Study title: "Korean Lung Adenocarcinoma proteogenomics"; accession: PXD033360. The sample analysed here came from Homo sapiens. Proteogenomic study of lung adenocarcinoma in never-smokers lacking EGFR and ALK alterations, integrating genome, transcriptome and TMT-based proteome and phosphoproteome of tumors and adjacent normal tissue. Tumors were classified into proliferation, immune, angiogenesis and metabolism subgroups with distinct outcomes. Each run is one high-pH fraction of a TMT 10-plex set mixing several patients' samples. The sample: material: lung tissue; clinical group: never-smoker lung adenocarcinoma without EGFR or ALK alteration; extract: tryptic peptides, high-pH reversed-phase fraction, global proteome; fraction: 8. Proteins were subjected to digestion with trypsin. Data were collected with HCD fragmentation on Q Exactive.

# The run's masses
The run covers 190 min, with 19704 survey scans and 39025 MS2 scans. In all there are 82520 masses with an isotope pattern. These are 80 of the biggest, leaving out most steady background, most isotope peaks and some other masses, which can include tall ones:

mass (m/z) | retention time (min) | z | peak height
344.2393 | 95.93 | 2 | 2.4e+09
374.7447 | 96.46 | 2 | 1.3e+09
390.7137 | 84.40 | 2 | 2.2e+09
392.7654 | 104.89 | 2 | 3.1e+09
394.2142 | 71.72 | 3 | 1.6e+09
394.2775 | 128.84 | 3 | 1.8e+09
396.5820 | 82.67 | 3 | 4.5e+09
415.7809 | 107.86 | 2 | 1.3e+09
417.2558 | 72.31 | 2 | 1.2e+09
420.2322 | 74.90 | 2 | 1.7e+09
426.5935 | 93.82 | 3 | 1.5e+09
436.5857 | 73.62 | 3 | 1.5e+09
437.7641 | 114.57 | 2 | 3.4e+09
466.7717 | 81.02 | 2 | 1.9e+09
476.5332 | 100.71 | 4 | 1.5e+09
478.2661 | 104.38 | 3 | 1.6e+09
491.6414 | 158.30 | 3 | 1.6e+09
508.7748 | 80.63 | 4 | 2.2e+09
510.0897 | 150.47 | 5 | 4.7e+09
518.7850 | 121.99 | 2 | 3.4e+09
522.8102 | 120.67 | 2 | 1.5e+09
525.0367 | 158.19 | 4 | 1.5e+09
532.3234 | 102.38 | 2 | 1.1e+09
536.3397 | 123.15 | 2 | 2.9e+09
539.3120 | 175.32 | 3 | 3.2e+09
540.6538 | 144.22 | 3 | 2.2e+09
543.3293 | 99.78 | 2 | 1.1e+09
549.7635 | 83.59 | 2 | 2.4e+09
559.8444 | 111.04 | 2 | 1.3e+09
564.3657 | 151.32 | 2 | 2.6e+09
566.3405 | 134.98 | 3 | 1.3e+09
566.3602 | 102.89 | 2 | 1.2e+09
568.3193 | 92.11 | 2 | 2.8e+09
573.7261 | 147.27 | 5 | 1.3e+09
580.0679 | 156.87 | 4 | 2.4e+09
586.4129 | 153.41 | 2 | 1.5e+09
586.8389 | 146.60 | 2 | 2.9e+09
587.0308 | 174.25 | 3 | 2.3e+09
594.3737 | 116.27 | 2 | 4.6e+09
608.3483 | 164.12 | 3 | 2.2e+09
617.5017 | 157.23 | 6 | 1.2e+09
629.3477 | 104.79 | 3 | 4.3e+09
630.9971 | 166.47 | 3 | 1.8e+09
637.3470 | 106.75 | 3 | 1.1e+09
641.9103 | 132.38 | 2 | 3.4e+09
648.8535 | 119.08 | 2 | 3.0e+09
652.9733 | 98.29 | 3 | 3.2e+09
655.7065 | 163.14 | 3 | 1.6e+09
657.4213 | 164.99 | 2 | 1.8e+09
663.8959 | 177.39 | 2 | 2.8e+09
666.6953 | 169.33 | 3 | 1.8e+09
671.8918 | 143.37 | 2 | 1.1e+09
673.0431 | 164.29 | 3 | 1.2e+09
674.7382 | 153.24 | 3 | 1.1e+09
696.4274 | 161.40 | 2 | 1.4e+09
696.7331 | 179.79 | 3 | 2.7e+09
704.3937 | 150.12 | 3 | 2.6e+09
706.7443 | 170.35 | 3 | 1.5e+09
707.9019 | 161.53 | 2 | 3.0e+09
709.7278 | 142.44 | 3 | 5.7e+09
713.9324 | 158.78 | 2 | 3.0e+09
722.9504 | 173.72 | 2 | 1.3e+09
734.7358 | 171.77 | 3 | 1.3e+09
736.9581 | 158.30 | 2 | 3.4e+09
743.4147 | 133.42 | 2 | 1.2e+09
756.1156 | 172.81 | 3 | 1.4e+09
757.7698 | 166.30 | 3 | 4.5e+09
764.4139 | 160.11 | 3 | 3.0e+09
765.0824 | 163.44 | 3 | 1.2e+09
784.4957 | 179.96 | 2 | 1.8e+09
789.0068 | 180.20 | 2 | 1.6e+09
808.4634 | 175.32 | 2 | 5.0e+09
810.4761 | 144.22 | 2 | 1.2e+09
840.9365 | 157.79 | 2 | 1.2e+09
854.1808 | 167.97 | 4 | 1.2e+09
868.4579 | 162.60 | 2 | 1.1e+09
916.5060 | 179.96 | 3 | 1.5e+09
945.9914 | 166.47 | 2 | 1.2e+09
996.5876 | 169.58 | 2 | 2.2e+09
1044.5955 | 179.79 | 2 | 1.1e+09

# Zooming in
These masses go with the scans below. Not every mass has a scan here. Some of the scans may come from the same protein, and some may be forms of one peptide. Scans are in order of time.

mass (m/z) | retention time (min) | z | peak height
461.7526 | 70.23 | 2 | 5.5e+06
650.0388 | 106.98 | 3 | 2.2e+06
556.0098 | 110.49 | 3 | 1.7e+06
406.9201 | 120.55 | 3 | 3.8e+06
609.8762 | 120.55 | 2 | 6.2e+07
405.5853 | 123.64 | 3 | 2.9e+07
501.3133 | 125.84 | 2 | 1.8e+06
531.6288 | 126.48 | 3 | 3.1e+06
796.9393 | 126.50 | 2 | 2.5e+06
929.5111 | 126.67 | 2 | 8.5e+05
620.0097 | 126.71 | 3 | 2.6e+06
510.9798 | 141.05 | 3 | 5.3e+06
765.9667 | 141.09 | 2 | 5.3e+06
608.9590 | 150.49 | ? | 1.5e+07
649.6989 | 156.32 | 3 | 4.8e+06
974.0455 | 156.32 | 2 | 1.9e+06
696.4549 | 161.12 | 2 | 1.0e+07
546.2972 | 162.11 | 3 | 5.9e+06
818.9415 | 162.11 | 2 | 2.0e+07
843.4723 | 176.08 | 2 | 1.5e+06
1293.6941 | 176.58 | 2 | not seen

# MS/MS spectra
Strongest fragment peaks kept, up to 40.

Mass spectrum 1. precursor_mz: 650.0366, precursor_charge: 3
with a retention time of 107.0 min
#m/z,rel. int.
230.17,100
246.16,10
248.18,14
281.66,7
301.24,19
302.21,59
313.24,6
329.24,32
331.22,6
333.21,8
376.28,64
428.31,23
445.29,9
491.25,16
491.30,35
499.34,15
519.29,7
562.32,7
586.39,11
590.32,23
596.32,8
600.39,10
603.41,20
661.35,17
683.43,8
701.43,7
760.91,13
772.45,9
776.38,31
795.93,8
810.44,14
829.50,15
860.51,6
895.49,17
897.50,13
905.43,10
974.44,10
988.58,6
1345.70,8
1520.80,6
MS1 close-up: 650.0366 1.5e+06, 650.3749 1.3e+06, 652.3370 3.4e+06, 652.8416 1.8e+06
Marked peaks:
- intact tag, 230.17
- a1, 301.24
- y3²⁺, 302.21
- b1, 329.24
- y1, 376.28
- b2, 428.31
- b3, 499.34
- y3-NH3, 586.39
- b4, 600.39
- y3, 603.41
- b5-H2O, 683.43
- b5, 701.43
- y12²⁺, 760.91
- y5-NH3, 772.45
- y13²⁺, 810.44
- b6, 829.50
- y6, 860.51
- y7, 988.58
- b11, 1345.70
- y12, 1520.80
Candidate: (+229.16)-VVATTQMQAADARK(+229.16) (secure)

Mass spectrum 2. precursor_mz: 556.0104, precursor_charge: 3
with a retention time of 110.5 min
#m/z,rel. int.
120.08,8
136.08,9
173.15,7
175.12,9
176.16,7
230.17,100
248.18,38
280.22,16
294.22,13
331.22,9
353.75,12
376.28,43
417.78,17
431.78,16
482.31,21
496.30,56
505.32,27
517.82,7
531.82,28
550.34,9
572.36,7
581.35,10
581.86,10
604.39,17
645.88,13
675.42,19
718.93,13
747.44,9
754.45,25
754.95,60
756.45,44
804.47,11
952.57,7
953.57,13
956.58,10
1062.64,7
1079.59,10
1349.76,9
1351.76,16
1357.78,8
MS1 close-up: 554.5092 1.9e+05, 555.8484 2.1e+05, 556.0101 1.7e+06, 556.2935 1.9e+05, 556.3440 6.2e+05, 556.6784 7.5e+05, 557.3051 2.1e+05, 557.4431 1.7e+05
Marked peaks:
- immonium F, 120.08
- intact tag, 230.17
- b1²⁺, 294.22
- y1, 376.28
- b3²⁺, 431.78
- b4²⁺, 496.30
- y2, 505.32
- b5²⁺, 531.82
- precursor-NH3³⁺, 550.34
- b6²⁺, 581.35
- b6²⁺+i, 581.86
- y3, 604.39
- b7²⁺, 645.88
- y4, 675.42
- y5, 804.47
- b5, 1062.64
- y7, 1079.59
Candidate: (+229.16)-K(+229.16)FQEAVEK(+229.16) (secure)

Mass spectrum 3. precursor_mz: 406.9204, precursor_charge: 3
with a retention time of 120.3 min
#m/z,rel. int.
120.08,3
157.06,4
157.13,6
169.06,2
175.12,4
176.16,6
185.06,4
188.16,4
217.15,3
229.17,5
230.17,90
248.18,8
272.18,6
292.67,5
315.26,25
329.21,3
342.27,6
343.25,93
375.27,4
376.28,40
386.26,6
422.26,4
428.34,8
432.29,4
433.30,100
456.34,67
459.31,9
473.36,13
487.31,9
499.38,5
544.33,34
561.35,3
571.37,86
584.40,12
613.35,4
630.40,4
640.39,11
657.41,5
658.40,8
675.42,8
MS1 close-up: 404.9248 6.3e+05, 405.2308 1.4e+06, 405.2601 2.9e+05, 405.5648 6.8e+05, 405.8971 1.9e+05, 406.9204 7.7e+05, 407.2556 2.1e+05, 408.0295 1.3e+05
Marked peaks:
- y2²⁺, 217.15
- intact tag, 230.17
- a1, 315.26
- b1, 343.25
- y1, 376.28
- a2, 428.34
- y2, 433.30
- b2, 456.34
- y3-NH3, 544.33
- y3, 561.35
- b3, 571.37
- a4, 630.40
- b4-H2O, 640.39
- b4, 658.40
Candidate: (+229.16)-ILDSQGK(+229.16) (probable)

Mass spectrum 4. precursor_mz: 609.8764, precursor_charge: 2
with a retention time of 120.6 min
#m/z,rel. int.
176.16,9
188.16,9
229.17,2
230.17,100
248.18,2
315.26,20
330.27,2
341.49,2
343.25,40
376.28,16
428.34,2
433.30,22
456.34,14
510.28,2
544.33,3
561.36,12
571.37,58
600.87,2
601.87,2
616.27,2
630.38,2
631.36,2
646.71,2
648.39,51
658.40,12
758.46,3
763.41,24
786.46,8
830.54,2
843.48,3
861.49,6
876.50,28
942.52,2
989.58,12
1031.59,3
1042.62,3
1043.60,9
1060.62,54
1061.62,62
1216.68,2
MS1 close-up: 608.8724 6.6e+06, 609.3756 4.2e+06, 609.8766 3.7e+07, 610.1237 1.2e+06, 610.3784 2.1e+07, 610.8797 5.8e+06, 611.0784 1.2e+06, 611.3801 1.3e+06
The same neutral mass as scan 3, in a different charge state and at about the same time. Recurring here: scan 3's b1, b2, b3, b4, y1, y2 and y3.
Marked peaks:
- intact tag, 230.17
- a1, 315.26
- b1, 343.25
- y1, 376.28
- a2, 428.34
- y2, 433.30
- b2, 456.34
- y3-NH3, 544.33
- y3, 561.36
- b3, 571.37
- precursor-H2O²⁺, 600.87
- y4-NH3, 631.36
- y4, 648.39
- b4, 658.40
- a5, 758.46
- y5, 763.41
- b5, 786.46
- b6, 843.48
- y6, 876.50
Candidate: (+229.16)-ILDSQGK(+229.16) (probable)

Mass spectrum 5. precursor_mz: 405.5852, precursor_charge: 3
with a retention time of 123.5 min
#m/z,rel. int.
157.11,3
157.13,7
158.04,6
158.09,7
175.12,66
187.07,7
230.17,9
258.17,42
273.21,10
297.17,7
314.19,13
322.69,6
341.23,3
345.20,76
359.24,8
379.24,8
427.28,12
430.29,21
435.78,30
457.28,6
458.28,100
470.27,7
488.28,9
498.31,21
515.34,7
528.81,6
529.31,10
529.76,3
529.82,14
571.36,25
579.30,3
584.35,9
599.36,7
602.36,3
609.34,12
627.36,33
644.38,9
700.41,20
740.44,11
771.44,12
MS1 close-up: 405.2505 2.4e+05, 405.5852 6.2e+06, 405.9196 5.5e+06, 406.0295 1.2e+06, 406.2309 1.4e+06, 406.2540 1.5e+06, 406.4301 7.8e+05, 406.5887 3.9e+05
Marked peaks:
- y1-H2O, 157.11
- y1-NH3, 158.09
- y1, 175.12
- intact tag, 230.17
- y4²⁺, 258.17
- y2-NH3, 314.19
- y5²⁺, 322.69
- AIR internal, 341.23
- b1, 345.20
- y6²⁺, 379.24
- y3-NH3, 427.28
- a2, 430.29
- y7²⁺, 435.78
- b2, 458.28
- EAIR internal, 470.27
- y4-NH3, 498.31
- y4, 515.34
- b3, 571.36
- y5-NH3, 627.36
- y5, 644.38
- b4, 700.41
- y6-NH3, 740.44
- b5, 771.44
Candidate: (+229.16)-DLIEAIRR (secure)

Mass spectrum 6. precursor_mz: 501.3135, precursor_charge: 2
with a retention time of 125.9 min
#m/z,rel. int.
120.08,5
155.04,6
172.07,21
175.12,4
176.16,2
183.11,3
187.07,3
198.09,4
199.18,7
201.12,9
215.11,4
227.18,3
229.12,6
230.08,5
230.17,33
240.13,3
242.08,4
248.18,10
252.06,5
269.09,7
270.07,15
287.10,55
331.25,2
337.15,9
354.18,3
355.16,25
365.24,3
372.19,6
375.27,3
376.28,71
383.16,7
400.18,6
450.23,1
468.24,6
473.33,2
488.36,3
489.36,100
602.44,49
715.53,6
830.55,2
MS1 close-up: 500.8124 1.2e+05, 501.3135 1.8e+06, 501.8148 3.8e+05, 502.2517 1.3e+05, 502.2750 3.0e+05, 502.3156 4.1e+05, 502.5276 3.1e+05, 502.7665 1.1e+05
Marked peaks:
- b2-NH3, 155.04
- b2, 172.07
- LL-CO internal, 199.18
- DL-CO internal, 201.12
- LL internal, 227.18
- DL internal, 229.12
- ND internal, 230.08
- intact tag, 230.17
- b3-H2O, 269.09
- b3-NH3, 270.07
- b3, 287.10
- a4, 372.19
- y1, 376.28
- b4-NH3, 383.16
- b4, 400.18
- y2, 489.36
- y3, 602.44
- y4, 715.53
- y5, 830.55
Candidate: GNDLLLK(+229.16) (secure)

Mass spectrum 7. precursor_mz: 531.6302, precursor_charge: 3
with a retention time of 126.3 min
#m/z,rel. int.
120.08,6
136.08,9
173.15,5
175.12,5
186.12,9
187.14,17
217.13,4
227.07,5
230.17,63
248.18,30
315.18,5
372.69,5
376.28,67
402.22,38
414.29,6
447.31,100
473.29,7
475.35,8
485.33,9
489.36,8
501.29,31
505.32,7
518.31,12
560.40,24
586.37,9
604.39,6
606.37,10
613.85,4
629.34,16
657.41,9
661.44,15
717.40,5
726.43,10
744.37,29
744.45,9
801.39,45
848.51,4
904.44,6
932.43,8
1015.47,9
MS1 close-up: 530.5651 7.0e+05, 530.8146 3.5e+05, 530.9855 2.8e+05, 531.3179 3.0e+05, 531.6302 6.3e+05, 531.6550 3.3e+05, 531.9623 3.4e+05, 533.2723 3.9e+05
Marked peaks:
- intact tag, 230.17
- y1, 376.28
- b2, 402.22
- y2, 447.31
- a3, 473.29
- b3, 501.29
- y3, 560.40
- b4, 629.34
- y4, 661.44
- b5, 744.37
- b6, 801.39
- a7, 904.44
- b7, 932.43
- b8-H2O, 1015.47
Candidate: (+229.16)-GDVQDGMTIAK(+229.16) (secure)

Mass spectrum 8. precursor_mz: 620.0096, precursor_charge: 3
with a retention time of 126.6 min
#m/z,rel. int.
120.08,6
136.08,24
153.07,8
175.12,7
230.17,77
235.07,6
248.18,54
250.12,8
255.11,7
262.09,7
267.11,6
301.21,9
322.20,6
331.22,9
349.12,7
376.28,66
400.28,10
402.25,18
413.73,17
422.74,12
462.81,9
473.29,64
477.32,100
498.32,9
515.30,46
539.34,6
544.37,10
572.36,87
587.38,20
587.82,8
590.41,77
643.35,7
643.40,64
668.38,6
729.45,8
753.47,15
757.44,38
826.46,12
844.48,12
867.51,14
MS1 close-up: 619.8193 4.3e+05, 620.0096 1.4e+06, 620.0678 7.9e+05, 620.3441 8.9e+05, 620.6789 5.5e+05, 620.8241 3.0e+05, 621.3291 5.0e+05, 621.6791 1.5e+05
Marked peaks:
- immonium Y, 136.08
- intact tag, 230.17
- SM(+15.99) internal, 235.07
- M(+15.99)N internal, 262.09
- b1, 331.22
- NSM(+15.99) internal, 349.12
- y1, 376.28
- b2, 402.25
- b3, 473.29
- y2, 477.32
- a4, 544.37
- b4, 572.36
- y3, 590.41
- b5, 643.40
- a6, 729.45
- y4, 753.47
- b6, 757.44
- b7-H2O, 826.46
- b7, 844.48
- y5, 867.51
Candidate: (+229.16)-TAAVANSM(+15.99)NYLTK(+229.16) (secure)

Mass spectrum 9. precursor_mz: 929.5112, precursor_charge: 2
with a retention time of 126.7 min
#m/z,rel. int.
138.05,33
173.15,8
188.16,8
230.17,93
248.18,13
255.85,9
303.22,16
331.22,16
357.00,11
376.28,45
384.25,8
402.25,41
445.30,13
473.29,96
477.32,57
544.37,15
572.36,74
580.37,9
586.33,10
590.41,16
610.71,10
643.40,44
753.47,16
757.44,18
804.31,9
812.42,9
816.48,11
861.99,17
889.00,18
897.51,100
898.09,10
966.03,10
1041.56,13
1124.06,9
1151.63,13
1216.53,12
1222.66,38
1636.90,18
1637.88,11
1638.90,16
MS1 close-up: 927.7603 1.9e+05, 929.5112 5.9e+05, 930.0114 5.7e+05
The same neutral mass as scan 8, at another charge and at about the same time. Recurring here: that scan's b3, b4, b5, b6, y1, y2, y3 and y4.
Marked peaks:
- intact tag, 230.17
- a1, 303.22
- b1, 331.22
- y1, 376.28
- b2-H2O, 384.25
- b2, 402.25
- a3, 445.30
- b3, 473.29
- y2, 477.32
- a4, 544.37
- b4, 572.36
- y3, 590.41
- b5, 643.40
- y4, 753.47
- b6, 757.44
- precursor-CH4SO²⁺, 897.51
- y8-CH4SO, 1151.63
- y9-CH4SO, 1222.66
Candidate: (+229.16)-TAAVANSM(+15.99)NYLTK(+229.16) (secure)

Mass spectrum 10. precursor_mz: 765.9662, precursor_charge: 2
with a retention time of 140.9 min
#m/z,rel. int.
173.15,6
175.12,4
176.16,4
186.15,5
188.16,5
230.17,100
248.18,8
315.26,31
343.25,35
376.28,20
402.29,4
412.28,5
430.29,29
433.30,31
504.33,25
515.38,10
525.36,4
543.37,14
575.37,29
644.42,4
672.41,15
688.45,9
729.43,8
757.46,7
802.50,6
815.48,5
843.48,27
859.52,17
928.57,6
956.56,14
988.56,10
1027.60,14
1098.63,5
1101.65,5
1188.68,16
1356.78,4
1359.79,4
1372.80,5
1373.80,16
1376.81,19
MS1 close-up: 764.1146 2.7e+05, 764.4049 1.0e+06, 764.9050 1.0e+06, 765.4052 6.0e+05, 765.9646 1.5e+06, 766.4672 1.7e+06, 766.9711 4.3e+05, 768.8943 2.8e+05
Marked peaks:
- intact tag, 230.17
- a1, 315.26
- b1, 343.25
- y1, 376.28
- a2, 402.29
- b2-H2O, 412.28
- b2, 430.29
- y2, 433.30
- y3, 504.33
- a3, 515.38
- b3-H2O, 525.36
- b3, 543.37
- y4, 575.37
- a4, 644.42
- b4, 672.41
- y5, 688.45
- b5, 729.43
- precursor-NH3²⁺, 757.46
- y6, 802.50
- a6, 815.48
- b6, 843.48
- y7, 859.52
- a7, 928.57
- b7, 956.56
- y8, 988.56
- b8, 1027.60
- b9, 1098.63
- y9, 1101.65
- y10, 1188.68
Candidate: (+229.16)-ISIEGNIAAGK(+229.16) (secure)

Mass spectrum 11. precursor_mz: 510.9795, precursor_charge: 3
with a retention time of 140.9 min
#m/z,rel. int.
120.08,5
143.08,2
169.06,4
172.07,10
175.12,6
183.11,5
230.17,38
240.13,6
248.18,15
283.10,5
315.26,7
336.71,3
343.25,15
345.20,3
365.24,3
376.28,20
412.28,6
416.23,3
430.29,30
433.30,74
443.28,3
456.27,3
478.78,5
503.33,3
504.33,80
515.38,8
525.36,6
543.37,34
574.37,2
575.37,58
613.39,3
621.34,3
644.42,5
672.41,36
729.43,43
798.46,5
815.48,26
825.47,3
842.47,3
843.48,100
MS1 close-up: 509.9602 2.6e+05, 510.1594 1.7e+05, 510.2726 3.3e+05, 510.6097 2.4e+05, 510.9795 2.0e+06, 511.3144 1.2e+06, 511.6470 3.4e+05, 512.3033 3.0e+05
Same neutral mass as scan 10, in a different charge state and at about the same time. Shared peaks include that scan's b3, b4, b5, b6, y1, y2, y3 and y4.
Marked peaks:
- AA internal, 143.08
- GN internal, 172.07
- intact tag, 230.17
- a1, 315.26
- b1, 343.25
- y1, 376.28
- b2-H2O, 412.28
- b2, 430.29
- y2, 433.30
- y3, 504.33
- a3, 515.38
- b3-H2O, 525.36
- b3, 543.37
- y4, 575.37
- a4, 644.42
- b4, 672.41
- b5, 729.43
- a6, 815.48
- b6-H2O, 825.47
- b6, 843.48
Candidate: (+229.16)-ISIEGNIAAGK(+229.16) (secure)

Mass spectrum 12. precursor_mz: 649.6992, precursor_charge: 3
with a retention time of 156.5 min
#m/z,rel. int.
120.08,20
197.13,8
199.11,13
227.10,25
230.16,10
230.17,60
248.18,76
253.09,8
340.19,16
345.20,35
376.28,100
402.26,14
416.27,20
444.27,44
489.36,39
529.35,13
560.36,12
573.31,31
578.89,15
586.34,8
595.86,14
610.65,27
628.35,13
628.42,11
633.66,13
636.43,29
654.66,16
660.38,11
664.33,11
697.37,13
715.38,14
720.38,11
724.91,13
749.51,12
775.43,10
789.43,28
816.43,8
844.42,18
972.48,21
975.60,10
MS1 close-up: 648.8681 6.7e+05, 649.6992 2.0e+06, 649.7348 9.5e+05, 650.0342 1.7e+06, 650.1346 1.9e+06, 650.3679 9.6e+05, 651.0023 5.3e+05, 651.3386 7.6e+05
Marked peaks:
- immonium F, 120.08
- VP internal, 197.13
- PE-CO internal, 199.11
- PE internal, 227.10
- intact tag, 230.17
- PEL internal, 340.19
- b1, 345.20
- y1, 376.28
- a2, 416.27
- b2, 444.27
- y2, 489.36
- b4, 628.35
- y3, 636.43
- b5-H2O, 697.37
- b5, 715.38
- y4, 749.51
- a6, 816.43
- b6, 844.42
- b7, 972.48
- y6, 975.60
Candidate: (+229.16)-DVPSSEQPELFLK(+229.16) (secure)

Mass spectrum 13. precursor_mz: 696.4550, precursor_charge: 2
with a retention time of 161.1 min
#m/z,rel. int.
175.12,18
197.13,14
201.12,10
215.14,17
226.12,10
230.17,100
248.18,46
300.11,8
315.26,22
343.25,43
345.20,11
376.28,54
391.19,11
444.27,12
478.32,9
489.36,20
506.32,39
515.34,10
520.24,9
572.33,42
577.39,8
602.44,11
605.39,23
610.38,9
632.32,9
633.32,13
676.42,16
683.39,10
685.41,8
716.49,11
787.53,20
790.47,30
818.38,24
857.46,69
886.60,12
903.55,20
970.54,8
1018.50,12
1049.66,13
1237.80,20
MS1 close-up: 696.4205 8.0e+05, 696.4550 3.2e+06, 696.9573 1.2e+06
Marked peaks:
- intact tag, 230.17
- a1, 315.26
- b1, 343.25
- y1, 376.28
- a2, 478.32
- y2, 489.36
- b2, 506.32
- a3, 577.39
- y3, 602.44
- b3, 605.39
- b4, 676.42
- y4, 716.49
- y5, 787.53
- b5, 790.47
- y6, 886.60
- b6, 903.55
- y7, 1049.66
Candidate: (+229.16)-LYVANLIK(+229.16) (secure)

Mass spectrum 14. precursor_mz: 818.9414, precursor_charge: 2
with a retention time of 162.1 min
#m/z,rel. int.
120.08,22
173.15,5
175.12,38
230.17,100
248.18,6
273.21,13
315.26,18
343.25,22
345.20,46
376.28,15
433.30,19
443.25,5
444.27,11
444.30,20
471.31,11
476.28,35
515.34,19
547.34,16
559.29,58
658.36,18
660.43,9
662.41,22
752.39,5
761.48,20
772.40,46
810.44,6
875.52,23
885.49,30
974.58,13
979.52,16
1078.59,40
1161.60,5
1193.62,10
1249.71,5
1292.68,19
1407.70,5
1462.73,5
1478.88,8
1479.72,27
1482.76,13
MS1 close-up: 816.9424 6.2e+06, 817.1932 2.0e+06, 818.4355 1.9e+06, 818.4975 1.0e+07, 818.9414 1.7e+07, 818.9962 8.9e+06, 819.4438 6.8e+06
Marked peaks:
- immonium F, 120.08
- y1, 175.12
- intact tag, 230.17
- b1, 345.20
- b2, 444.27
- y4, 476.28
- b3, 559.29
- b4, 658.36
- y6, 752.39
- b5, 772.40
- precursor-NH3²⁺, 810.44
- b6, 885.49
- y8, 979.52
- y9, 1078.59
- b8, 1161.60
- y10, 1193.62
- y11, 1292.68
Candidate: (+229.16)-DVDVNLFESTIR (secure)
Another precursor seems to contribute: (+229.16)-LTAFVNTLNGK(+229.16), charge 2, m/z 818.50; its peaks: y1 376.28, y2 433.30, b2 444.30, b3 515.34, y3 547.34, y4 660.43, b4 662.41, b5 761.48, b6 875.52, y7 974.58

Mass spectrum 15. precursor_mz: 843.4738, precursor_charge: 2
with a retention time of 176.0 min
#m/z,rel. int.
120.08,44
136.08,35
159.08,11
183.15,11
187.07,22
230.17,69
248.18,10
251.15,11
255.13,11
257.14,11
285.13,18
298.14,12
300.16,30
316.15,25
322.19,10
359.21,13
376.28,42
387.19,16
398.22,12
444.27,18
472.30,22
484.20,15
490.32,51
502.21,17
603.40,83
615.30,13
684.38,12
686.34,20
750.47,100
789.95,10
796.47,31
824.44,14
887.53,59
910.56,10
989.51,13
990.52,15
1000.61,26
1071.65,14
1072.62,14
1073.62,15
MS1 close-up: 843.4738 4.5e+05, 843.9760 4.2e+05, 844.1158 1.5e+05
Marked peaks:
- immonium F, 120.08
- a2, 159.08
- b2, 187.07
- intact tag, 230.17
- LH internal, 251.15
- HF-CO internal, 257.14
- HF internal, 285.13
- LSD-H2O internal, 298.14
- b3, 300.16
- LSD internal, 316.15
- ALH internal, 322.19
- y1, 376.28
- b4, 387.19
- LHF internal, 398.22
- b5-H2O, 484.20
- y2, 490.32
- b5, 502.21
- y3, 603.40
- b6, 615.30
- b7, 686.34
- y4, 750.47
- y5, 887.53
- y6, 1000.61
- y7, 1071.65
Candidate: DALSDLALHFLNK(+229.16) (secure)

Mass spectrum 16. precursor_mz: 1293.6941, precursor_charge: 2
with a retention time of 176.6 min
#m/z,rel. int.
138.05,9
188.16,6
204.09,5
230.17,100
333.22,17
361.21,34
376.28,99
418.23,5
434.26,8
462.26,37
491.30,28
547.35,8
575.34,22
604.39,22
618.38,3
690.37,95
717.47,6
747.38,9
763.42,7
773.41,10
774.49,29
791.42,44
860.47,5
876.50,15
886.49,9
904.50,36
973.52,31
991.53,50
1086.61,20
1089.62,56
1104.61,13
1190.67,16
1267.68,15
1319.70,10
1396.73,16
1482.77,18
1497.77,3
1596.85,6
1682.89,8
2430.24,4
Marked peaks:
- intact tag, 230.17
- a1, 333.22
- b1, 361.21
- y1, 376.28
- a2, 434.26
- b2, 462.26
- y2, 491.30
- a3, 547.35
- b3, 575.34
- y3, 604.39
- b4, 690.37
- y4, 717.47
- a5, 763.42
- b5-H2O, 773.41
- y5, 774.49
- b5, 791.42
- a6, 876.50
- b6-H2O, 886.49
- b6, 904.50
- b7-H2O, 973.52
- b7, 991.53
- b8-H2O, 1086.61
- y8, 1089.62
- b8, 1104.61
- y9, 1190.67
- b9, 1267.68
- y10, 1319.70
- b10, 1396.73
- y11, 1482.77
- b11, 1497.77
- y13, 1682.89
Candidate: (+229.16)-MTLDTLSIYETPSMGLLDK(+229.16) (secure)

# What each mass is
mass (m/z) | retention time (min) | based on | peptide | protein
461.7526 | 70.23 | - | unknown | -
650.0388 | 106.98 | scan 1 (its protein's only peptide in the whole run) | (+229.16)-VVATTQMQAADARK(+229.16) | ANPEP (rests on one peptide)
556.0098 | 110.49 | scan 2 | (+229.16)-K(+229.16)FQEAVEK(+229.16) | MAN1B1
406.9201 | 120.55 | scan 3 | (+229.16)-ILDSQGK(+229.16) | UGGT1 (or a close relative)
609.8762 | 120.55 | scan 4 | (+229.16)-ILDSQGK(+229.16) | UGGT1 (or a close relative)
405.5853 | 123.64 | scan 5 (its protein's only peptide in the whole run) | (+229.16)-DLIEAIRR | MIEN1 (rests on one peptide)
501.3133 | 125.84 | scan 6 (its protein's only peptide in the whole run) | GNDLLLK(+229.16) | ABHD16A (rests on one peptide)
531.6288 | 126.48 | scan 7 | (+229.16)-GDVQDGMTIAK(+229.16) | ALDH2
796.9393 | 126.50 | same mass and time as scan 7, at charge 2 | (+229.16)-GDVQDGMTIAK(+229.16) | ALDH2
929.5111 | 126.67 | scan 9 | (+229.16)-TAAVANSM(+15.99)NYLTK(+229.16) | UGGT1
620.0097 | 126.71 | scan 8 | (+229.16)-TAAVANSM(+15.99)NYLTK(+229.16) | UGGT1
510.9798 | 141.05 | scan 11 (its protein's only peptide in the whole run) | (+229.16)-ISIEGNIAAGK(+229.16) | DCK (rests on one peptide)
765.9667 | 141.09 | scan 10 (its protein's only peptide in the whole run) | (+229.16)-ISIEGNIAAGK(+229.16) | DCK (rests on one peptide)
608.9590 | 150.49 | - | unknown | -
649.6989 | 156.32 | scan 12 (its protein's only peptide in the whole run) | (+229.16)-DVPSSEQPELFLK(+229.16) | PPP2R5E (rests on one peptide)
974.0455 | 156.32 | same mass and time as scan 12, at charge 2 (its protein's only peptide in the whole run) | (+229.16)-DVPSSEQPELFLK(+229.16) | PPP2R5E (rests on one peptide)
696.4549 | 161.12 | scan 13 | (+229.16)-LYVANLIK(+229.16) | ALDH2
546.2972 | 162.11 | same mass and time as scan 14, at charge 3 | (+229.16)-DVDVNLFESTIR | MAN1B1
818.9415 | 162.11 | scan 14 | (+229.16)-DVDVNLFESTIR | MAN1B1
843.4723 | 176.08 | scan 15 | DALSDLALHFLNK(+229.16) | CCT4
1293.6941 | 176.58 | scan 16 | (+229.16)-MTLDTLSIYETPSMGLLDK(+229.16) | EIF3B

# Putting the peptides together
- Scans 2 and 14: 2 peptides of Endoplasmic reticulum mannosyl-oligosaccharide 1,2-alpha-mannosidase (MAN1B1, Q9UKM7). These scans cover residues 323-334 and 416-423 of its 699 residues.
- Scans 3, 4, 8 and 9: 2 peptides of UDP-glucose:glycoprotein glucosyltransferase 1 (UGGT1, Q9NYU2). These scans cover residues 725-744 of its 1555 residues. 1 of the peptides could also come from a close relative.
- Scans 7 and 13: 2 peptides of Aldehyde dehydrogenase, mitochondrial (ALDH2, P05091). These scans cover residues 219-226 and 404-414 of its 517 residues.